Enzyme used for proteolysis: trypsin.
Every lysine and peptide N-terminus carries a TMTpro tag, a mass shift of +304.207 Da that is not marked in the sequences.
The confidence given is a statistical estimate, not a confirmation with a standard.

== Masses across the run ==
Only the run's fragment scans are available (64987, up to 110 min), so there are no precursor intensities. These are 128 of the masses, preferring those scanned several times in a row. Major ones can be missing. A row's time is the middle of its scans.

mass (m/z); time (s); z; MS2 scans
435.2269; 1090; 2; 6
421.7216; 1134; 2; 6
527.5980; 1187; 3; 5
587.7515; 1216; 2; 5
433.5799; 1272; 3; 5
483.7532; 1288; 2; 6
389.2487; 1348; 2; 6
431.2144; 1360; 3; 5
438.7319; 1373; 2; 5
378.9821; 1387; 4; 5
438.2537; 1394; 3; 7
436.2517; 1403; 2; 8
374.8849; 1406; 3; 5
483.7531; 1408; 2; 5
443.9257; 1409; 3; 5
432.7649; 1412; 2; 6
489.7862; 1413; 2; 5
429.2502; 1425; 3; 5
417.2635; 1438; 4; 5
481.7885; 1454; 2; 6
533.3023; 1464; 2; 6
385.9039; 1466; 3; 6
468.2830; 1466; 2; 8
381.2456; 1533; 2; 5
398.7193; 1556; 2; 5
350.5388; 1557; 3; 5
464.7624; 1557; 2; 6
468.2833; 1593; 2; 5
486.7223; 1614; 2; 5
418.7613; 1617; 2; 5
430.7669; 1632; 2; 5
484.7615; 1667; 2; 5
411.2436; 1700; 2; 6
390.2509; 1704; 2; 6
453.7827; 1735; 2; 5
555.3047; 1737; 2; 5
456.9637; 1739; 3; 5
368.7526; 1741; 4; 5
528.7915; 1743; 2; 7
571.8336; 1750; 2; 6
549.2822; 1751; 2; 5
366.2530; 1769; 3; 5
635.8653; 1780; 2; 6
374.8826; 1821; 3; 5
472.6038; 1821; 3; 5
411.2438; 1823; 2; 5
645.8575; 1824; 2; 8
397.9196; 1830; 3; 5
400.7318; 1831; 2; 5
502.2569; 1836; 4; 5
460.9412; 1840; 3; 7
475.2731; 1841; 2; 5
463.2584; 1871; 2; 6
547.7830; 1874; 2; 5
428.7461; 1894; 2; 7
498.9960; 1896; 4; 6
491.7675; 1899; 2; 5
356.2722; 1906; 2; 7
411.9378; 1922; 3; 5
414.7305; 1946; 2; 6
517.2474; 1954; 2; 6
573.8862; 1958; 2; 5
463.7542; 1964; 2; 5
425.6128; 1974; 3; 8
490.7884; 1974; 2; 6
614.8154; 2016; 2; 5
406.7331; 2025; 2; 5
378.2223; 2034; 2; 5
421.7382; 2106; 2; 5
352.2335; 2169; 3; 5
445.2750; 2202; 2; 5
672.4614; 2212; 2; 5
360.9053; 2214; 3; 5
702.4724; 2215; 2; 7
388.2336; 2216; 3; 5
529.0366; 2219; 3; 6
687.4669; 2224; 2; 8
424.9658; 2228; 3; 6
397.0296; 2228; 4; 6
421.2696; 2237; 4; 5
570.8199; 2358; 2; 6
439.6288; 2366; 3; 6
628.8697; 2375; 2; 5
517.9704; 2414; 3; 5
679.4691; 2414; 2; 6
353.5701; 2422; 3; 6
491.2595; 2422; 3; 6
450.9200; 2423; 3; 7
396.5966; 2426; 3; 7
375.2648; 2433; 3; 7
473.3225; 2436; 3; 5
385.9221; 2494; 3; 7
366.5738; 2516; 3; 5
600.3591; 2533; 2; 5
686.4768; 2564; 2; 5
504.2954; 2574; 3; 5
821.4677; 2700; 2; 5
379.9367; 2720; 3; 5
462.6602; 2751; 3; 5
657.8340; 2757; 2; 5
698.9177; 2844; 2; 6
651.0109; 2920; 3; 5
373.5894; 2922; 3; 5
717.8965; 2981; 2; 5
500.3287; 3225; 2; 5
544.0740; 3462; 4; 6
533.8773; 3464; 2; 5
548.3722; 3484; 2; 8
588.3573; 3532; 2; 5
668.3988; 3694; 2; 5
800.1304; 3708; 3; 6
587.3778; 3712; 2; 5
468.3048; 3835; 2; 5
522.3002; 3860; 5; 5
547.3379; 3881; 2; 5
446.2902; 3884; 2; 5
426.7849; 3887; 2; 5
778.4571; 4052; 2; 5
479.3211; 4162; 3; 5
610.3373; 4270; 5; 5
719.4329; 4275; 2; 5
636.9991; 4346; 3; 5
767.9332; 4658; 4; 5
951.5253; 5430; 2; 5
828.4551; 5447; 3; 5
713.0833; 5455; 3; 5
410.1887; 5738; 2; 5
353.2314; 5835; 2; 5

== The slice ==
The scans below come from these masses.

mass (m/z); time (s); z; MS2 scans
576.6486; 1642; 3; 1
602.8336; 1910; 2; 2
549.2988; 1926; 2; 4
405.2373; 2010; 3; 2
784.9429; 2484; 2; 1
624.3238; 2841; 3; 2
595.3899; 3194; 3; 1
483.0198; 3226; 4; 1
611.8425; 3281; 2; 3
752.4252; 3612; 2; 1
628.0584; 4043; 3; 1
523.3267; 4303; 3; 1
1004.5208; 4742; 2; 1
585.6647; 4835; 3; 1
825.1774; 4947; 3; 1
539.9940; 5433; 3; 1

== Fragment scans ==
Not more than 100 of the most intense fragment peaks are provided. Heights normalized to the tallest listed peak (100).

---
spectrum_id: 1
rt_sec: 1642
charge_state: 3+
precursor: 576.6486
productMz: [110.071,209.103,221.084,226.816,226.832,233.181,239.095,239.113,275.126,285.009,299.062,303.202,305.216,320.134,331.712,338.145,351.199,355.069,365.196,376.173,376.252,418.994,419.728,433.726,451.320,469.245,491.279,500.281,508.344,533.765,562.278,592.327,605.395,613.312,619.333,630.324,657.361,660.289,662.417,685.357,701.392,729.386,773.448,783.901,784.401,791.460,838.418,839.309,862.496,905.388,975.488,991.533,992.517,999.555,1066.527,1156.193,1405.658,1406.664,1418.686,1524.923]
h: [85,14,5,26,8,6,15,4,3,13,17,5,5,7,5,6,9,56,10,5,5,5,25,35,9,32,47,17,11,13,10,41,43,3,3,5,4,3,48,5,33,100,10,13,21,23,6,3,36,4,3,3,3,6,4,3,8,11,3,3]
Sequence: ADTHHAQ[+0.9840]GPGK
Match confidence: 99%
Ions assigned:
ion	m/z
y1	451.320
y2	508.344
y3	605.395
y3(2+)	303.202
y4	662.417
y4(2+)	331.712
y5	791.460
y6	862.496
y7	999.555
y7(2+)	500.281
y9(2+)	619.333
b1	376.252
b2	491.279
b3	592.327
b4	729.386
b4(2+)	365.196
b5(2+)	433.726
b6(2+)	469.245
b7	1066.527
b7(2+)	533.765
b8(2+)	562.278
a4	701.392
int HA	209.103
int TH	239.113
int HH	275.126
int HAQ[+0.9840]	338.145
int THH	376.173
imm(H)	110.071
intact tag	305.216

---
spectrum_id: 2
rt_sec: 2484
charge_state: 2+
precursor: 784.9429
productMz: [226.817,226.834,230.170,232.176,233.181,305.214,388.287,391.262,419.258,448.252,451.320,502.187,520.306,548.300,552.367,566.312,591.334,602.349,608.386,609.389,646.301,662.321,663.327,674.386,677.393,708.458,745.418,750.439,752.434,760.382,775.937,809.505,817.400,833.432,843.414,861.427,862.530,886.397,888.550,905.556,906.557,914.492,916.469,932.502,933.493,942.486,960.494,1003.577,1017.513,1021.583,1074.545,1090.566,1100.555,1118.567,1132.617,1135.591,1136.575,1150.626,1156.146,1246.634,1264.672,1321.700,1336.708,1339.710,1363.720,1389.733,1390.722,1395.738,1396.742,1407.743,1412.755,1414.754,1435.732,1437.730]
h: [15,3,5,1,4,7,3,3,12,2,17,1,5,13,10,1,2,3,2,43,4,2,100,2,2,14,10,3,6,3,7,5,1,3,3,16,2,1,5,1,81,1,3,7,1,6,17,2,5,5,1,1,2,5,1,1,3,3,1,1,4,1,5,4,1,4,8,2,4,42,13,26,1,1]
Sequence: NEDPTVGTK
Match confidence: 99%
Ions assigned:
ion	m/z
y1	451.320
y2	552.367
y3	609.389
y4	708.458
y5	809.505
y6	906.557
y7	1021.583
y8	1150.626
b1	419.258
b2	548.300
b3	663.327
b4	760.382
b5	861.427
b6	960.494
b7	1017.513
b8	1118.567
y6-H2O	888.550
y7-H2O	1003.577
y8-H2O	1132.617
b3-NH3	646.301
b5-H2O	843.414
b6-H2O	942.486
b8-H2O	1100.555
a1	391.262
a2	520.306
a5	833.432
a6	932.502
a8	1090.566
p-H2O(2+)	775.937
intact tag	305.214

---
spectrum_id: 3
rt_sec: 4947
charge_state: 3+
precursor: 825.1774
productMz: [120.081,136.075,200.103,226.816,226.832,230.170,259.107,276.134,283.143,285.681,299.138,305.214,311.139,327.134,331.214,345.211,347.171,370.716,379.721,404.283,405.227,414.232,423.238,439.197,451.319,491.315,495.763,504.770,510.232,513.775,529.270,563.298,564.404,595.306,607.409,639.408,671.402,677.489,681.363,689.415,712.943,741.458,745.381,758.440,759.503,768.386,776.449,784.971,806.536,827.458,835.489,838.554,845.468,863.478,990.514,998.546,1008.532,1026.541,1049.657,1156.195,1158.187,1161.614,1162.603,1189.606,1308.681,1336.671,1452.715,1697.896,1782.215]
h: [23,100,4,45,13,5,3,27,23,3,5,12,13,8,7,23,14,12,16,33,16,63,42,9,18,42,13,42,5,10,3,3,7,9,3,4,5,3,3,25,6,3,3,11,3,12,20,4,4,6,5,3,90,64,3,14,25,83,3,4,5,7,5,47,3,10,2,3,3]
Sequence: KTPTLQFGSVELLK
Match confidence: 90%
Ions assigned:
ion	m/z
y1	451.319
y2	564.404
y3	677.489
y4	806.536
y7	1049.657
b2	838.554
b6(2+)	639.408
b7(2+)	712.943
b8(2+)	741.458
b9(2+)	784.971
b9-NH3(2+)	776.449
imm(F)	120.081
intact tag	305.214

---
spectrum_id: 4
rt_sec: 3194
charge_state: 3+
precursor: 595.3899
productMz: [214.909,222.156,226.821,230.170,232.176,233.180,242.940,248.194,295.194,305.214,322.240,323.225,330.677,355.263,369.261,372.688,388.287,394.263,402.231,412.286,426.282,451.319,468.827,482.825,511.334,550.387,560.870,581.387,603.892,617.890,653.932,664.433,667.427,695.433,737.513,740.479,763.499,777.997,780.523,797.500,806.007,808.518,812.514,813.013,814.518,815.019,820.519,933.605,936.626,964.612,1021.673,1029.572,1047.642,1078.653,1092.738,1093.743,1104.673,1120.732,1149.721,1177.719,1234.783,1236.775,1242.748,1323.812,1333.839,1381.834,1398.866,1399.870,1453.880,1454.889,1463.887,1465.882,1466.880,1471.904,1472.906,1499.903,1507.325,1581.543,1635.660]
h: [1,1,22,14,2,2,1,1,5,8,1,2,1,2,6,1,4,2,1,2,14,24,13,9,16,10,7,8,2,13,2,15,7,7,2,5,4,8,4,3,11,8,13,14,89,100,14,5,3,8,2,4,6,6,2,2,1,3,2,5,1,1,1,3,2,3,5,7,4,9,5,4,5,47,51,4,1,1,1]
Sequence: KNIGVNVK
Match confidence: 99%
Ions assigned:
ion	m/z
y1	451.319
y2	550.387
y3	664.433
y4	763.499
y5	820.519
y6	933.605
y7	1047.642
b1	737.513
b1(2+)	369.261
b2(2+)	426.282
b3(2+)	482.825
b4	1021.673
b4(2+)	511.334
b5	1120.732
b5(2+)	560.870
b6	1234.783
b6(2+)	617.890
b7	1333.839
b7(2+)	667.427
a5	1092.738
intact tag	305.214
a5 13C	1093.743

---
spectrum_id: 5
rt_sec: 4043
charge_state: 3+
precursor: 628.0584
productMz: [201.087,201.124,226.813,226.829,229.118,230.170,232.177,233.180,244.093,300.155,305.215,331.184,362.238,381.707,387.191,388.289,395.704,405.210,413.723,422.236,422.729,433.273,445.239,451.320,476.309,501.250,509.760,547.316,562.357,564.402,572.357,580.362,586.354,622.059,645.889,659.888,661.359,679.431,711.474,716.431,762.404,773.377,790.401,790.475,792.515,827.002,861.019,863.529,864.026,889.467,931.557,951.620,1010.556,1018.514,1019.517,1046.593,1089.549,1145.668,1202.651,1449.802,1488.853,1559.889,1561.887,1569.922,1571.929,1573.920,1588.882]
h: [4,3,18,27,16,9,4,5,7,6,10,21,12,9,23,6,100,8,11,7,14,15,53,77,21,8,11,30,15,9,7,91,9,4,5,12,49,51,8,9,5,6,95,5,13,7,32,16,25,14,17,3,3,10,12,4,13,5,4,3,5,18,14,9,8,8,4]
Sequence: KVDGYFLK
Match confidence: 99%
Ions assigned:
ion	m/z
y1	451.320
y2	564.402
y3	711.474
y5	931.557
y6	1046.593
y7	1145.668
b3	951.620
b3(2+)	476.309
b5(2+)	586.354
b6(2+)	659.888
b7(2+)	716.431
p-H2O(3+)	622.059
intact tag	305.215
Probable co-eluting peptide: GANNEVEALVEK, charge 3, m/z 627.69; its peaks: b2 433.273, b3 547.316, y2 580.362, b4 661.359, y3 679.431, b5 790.401, y4 792.515, b6 889.467, b7 1018.514, b8 1089.549

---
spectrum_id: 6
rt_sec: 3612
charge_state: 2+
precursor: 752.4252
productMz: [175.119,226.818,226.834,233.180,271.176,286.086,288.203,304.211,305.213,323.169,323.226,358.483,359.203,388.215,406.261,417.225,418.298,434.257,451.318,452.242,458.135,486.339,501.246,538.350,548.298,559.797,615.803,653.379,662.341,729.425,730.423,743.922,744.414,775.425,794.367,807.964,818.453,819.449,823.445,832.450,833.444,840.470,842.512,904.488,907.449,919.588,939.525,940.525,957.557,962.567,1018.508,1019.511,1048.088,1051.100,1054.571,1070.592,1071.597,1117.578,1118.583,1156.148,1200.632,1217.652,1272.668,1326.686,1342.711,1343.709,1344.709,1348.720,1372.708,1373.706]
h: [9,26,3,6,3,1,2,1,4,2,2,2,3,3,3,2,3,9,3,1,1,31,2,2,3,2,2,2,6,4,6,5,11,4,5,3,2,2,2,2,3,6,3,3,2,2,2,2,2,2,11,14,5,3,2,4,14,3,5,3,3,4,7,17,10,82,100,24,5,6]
Sequence: ENNLGADVVLR
Match confidence: 99%
Ions assigned:
ion	m/z
y1	175.119
y2	288.203
y4	486.339
y7	729.425
y8	842.512
y10	1070.592
b1	434.257
b2	548.298
b3	662.341
b4	775.425
b5	832.450
b7	1018.508
b8	1117.578
y2-NH3	271.176
y9-NH3	939.525
a1	406.261
intact tag	305.213
y9-NH3 13C	940.525
b7 13C	1019.511

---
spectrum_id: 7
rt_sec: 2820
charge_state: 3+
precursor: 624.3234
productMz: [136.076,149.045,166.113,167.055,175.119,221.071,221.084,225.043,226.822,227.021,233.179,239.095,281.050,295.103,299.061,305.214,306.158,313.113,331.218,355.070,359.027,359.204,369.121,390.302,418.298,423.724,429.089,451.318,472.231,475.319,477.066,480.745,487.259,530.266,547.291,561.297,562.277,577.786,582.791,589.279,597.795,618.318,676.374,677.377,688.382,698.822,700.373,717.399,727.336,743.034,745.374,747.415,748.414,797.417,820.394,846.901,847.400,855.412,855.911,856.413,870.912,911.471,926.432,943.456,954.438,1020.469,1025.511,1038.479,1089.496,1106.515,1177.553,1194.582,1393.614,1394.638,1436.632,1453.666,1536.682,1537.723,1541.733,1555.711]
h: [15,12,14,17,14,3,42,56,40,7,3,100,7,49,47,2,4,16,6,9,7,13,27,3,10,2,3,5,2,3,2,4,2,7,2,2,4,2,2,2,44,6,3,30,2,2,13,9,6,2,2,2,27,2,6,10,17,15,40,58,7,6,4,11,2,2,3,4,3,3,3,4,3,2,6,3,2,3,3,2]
Sequence: IGSDAYNQ[+0.9840]GLSERR
Match confidence: 98%
Ions assigned:
ion	m/z
y1	175.119
y2	331.218
y2(2+)	166.113
y4	547.291
y6	717.399
y6(2+)	359.204
y7(2+)	423.724
y8(2+)	480.745
y9(2+)	562.277
y10	1194.582
y10(2+)	597.795
y12(2+)	698.822
y13	1453.666
y13(2+)	727.336
b1	418.298
b2	475.319
b4	677.377
b5	748.414
b6	911.471
b7	1025.511
y4-NH3	530.266
y6-NH3	700.373
y8-NH3	943.456
y8-NH3(2+)	472.231
y9-NH3	1106.515
y10-NH3	1177.553
y10-NH3(2+)	589.279
y13-NH3	1436.632
a1	390.302
p-H2O(3+)	618.318
imm(Y)	136.076
intact tag	305.214

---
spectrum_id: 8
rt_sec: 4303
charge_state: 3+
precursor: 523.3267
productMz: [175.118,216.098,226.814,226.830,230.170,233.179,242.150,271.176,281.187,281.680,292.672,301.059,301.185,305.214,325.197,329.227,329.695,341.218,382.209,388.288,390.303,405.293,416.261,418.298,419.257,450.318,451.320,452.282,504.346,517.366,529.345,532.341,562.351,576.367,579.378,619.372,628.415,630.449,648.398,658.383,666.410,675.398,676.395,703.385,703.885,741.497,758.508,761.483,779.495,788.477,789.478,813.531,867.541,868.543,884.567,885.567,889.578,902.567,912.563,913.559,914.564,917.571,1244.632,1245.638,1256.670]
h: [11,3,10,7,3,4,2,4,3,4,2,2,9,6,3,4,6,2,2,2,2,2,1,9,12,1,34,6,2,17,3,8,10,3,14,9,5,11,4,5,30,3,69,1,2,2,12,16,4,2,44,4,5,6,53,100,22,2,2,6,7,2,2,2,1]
Sequence: NLSGLLSQK
Match confidence: 99%
Ions assigned:
ion	m/z
y1	451.320
y2	579.378
y3	666.410
y4	779.495
b1	419.257
b2	532.341
b3	619.372
b4	676.395
b5	789.478
b6	902.567
y2-NH3	562.351
y2-NH3(2+)	281.680
y3-H2O	648.398
y3-NH3(2+)	325.197
y4-H2O	761.483
b4-H2O	658.383
a2	504.346
int SQ	216.098
intact tag	305.214

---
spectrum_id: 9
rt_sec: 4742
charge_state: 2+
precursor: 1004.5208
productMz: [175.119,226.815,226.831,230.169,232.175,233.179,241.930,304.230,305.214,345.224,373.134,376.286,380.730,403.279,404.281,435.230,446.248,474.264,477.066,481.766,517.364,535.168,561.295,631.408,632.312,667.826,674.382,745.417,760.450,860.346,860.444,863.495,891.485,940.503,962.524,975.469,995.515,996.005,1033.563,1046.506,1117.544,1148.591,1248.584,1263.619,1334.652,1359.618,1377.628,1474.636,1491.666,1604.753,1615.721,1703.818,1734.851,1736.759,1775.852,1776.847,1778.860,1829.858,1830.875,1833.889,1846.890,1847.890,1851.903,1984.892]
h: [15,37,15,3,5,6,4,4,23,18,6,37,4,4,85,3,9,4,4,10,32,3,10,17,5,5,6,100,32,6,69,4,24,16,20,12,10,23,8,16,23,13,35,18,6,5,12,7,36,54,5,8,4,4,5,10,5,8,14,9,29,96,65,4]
Sequence: VLNEMAADDALSEAVR
Match confidence: 99%
Ions assigned:
ion	m/z
y1	175.119
y3	345.224
y4	474.264
y5	561.295
y6	674.382
y7	745.417
y8	860.444
y9	975.469
y10	1046.506
y11	1117.544
y12	1248.584
y13	1377.628
y14	1491.666
y15	1604.753
b1	404.281
b2	517.364
b3	631.408
b4	760.450
b5	891.485
b6	962.524
b7	1033.563
b8	1148.591
b9	1263.619
b10	1334.652
b14	1734.851
y13-H2O	1359.618
y14-NH3	1474.636
a1	376.286
a5	863.495
p-H2O(2+)	995.515
p-NH3(2+)	996.005
int AADD	373.134
intact tag	305.214

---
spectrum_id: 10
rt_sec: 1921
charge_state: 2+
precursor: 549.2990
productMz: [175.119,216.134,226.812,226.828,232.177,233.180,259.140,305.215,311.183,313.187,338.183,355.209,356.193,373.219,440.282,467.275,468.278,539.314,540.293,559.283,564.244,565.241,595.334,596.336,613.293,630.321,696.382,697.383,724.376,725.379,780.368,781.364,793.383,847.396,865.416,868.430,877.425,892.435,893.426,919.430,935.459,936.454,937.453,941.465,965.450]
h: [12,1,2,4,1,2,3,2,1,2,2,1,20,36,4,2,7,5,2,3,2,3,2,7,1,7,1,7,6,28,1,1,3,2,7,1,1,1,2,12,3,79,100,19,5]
Sequence: YAGEPTR
Match confidence: 99%
Ions assigned:
ion	m/z
y1	175.119
y3	373.219
y5	559.283
y6	630.321
b1	468.278
b2	539.314
b3	596.336
b4	725.379
y2-NH3	259.140
y3-H2O	355.209
y3-NH3	356.193
y6-NH3	613.293
a1	440.282
a4	697.383
p-H2O(2+)	540.293
intact tag	305.215

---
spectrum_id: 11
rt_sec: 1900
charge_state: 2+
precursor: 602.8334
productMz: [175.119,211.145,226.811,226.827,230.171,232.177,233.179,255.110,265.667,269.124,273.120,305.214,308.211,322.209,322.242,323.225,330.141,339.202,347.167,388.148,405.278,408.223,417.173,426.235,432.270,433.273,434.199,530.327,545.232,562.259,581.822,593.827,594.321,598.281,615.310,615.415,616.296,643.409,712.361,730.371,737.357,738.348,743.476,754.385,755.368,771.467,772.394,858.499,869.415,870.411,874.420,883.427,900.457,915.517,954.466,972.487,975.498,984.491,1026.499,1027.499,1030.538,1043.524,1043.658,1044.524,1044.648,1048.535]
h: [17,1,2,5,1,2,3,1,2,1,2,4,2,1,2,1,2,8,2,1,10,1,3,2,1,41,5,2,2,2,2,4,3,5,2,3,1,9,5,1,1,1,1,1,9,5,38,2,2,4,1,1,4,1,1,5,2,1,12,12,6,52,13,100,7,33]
Sequence: QPLQSGDR
Match confidence: 99%
Ions assigned:
ion	m/z
y1	175.119
y3	347.167
y4	434.199
y5	562.259
y7	772.394
b1	433.273
b2	530.327
b3	643.409
b4	771.467
b5	858.499
b6	915.517
b7	1030.538
y2-NH3	273.120
y3-NH3	330.141
y4-NH3	417.173
y5-NH3	545.232
y7-H2O	754.385
y7-NH3	755.368
a1	405.278
a3	615.415
a4	743.476
p-H2O(2+)	593.827
p-NH3(2+)	594.321
int PLQ	339.202
int QSGD	388.148
int PLQS	426.235
int PLQSGD	598.281
intact tag	305.214

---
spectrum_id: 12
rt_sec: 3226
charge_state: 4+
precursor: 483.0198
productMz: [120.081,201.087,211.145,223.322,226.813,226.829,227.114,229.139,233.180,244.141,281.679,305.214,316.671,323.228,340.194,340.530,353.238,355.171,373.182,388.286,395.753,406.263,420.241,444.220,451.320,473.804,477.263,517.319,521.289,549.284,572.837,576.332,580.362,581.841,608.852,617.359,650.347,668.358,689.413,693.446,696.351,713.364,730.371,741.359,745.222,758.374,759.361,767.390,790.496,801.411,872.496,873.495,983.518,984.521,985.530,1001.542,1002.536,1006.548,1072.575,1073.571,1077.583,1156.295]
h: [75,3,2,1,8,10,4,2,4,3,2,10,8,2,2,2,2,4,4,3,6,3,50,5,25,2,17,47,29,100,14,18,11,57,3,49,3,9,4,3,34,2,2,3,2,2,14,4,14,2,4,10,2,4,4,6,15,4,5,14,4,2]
Sequence: DEFAESRPLEK
Match confidence: 99%
Ions assigned:
ion	m/z
y1	451.320
y2	580.362
y3	693.446
y4	790.496
y4(2+)	395.753
y5(2+)	473.804
y6(2+)	517.319
y7(2+)	581.841
y8(2+)	617.359
b1	420.241
b2	549.284
b3	696.351
b4	767.390
y2-H2O(2+)	281.679
y7-H2O(2+)	572.837
y8-NH3(2+)	608.852
a2	521.289
a3	668.358
int AE	201.087
int PL	211.145
int SR	244.141
int ESR-H2O	355.171
int ESR	373.182
int AESR	444.220
imm(F)	120.081
intact tag	305.214

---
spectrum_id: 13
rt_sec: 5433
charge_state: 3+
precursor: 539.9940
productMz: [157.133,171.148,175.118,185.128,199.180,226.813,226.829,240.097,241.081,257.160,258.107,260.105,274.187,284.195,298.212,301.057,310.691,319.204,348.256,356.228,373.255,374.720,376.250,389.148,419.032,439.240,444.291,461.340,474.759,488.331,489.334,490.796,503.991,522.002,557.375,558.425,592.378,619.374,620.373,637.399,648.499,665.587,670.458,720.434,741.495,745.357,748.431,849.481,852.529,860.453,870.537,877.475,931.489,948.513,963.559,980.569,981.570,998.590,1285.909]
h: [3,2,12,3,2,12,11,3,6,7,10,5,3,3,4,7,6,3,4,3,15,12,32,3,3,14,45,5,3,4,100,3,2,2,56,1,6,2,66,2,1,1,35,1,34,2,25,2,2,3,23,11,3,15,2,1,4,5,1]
Sequence: ALMQEALLAVVR
Match confidence: 99%
Ions assigned:
ion	m/z
y1	175.118
y2	274.187
y3	373.255
y4	444.291
y5	557.375
y6	670.458
y7	741.495
y8	870.537
y9	998.590
b1	376.250
b2	489.334
b3	620.373
b4	748.431
b5	877.475
b6	948.513
y2-NH3	257.160
y3-NH3	356.228
y8-H2O	852.529
y9-NH3	981.570
y9-H2O(2+)	490.796
b5-NH3	860.453
b6-NH3	931.489
a1	348.256
a2	461.340
a3	592.378
a4	720.434
a5	849.481
int AL-CO	157.133
int AL	185.128
int QE-H2O	240.097
int QE	258.107
int MQ	260.105
int LAV	284.195
int ALL	298.212
int MQE	389.148

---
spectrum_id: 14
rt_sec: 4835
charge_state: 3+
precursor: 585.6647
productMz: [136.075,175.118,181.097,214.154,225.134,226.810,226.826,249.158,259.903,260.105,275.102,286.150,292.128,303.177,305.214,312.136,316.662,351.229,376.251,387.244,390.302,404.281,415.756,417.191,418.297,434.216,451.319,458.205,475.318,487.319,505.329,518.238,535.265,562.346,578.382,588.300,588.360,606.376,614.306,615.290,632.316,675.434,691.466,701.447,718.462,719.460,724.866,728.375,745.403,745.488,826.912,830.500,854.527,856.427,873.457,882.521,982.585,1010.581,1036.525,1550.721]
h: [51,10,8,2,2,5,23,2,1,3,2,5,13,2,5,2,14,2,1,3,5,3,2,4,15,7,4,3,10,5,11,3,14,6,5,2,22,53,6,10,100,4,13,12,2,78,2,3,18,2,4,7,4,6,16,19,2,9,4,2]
Sequence: LSTLYQLPTMQR
Match confidence: 99%
Ions assigned:
ion	m/z
y1	175.118
y2	303.177
y3	434.216
y4	535.265
y5	632.316
y5(2+)	316.662
y6	745.403
y7	873.457
y8	1036.525
b1	418.297
b2	505.329
b3	606.376
b4	719.460
b5	882.521
b6	1010.581
y2-NH3	286.150
y3-NH3	417.191
y4-NH3	518.238
y5-H2O	614.306
y5-NH3	615.290
y6-NH3	728.375
y7-NH3	856.427
b2-H2O	487.319
b3-H2O	588.360
b4-H2O	701.447
a1	390.302
a3	578.382
a4	691.466
a5	854.527
a6	982.585
int MQ	260.105
int YQ	292.128
int PTMQ	458.205
imm(Y)	136.075
intact tag	305.214

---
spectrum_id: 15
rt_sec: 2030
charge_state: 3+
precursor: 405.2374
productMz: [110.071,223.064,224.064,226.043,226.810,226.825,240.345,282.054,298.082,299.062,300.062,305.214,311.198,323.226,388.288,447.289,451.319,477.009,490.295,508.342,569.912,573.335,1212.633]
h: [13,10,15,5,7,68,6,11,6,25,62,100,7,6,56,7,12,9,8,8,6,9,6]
Sequence: no peptide assigned

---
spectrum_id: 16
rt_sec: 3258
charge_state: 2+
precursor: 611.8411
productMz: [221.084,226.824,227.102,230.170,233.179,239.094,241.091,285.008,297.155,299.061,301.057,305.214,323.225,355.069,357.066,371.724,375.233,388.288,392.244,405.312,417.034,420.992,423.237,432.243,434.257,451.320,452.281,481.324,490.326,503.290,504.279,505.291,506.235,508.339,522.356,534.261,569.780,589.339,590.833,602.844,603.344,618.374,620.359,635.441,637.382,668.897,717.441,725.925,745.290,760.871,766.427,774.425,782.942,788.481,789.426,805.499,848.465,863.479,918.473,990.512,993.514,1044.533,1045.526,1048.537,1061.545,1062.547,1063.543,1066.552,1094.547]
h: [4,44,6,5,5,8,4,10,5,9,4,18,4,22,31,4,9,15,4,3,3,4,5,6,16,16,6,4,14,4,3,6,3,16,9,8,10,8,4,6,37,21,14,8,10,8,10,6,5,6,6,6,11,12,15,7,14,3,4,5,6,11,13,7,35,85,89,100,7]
Sequence: EAIVAMER
Match confidence: 55%
Ions assigned:
ion	m/z
y4	506.235
y7	789.426
b1	434.257
b2	505.291
b3	618.374
b4	717.441
b5	788.481
intact tag	305.214

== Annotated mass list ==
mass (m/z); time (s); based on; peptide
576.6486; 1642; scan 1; ADTHHAQ[+0.9840]GPGK
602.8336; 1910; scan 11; QPLQSGDR
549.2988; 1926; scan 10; YAGEPTR
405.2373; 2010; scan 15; unknown
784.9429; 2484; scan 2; NEDPTVGTK
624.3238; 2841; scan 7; IGSDAYNQ[+0.9840]GLSERR
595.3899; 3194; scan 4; KNIGVNVK
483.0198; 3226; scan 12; DEFAESRPLEK
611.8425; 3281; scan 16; EAIVAMER (uncertain)
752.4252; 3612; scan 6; ENNLGADVVLR
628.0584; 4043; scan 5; KVDGYFLK
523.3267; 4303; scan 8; NLSGLLSQK
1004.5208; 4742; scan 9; VLNEMAADDALSEAVR
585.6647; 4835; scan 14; LSTLYQLPTMQR
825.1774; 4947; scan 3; KTPTLQFGSVELLK
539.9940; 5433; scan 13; ALMQEALLAVVR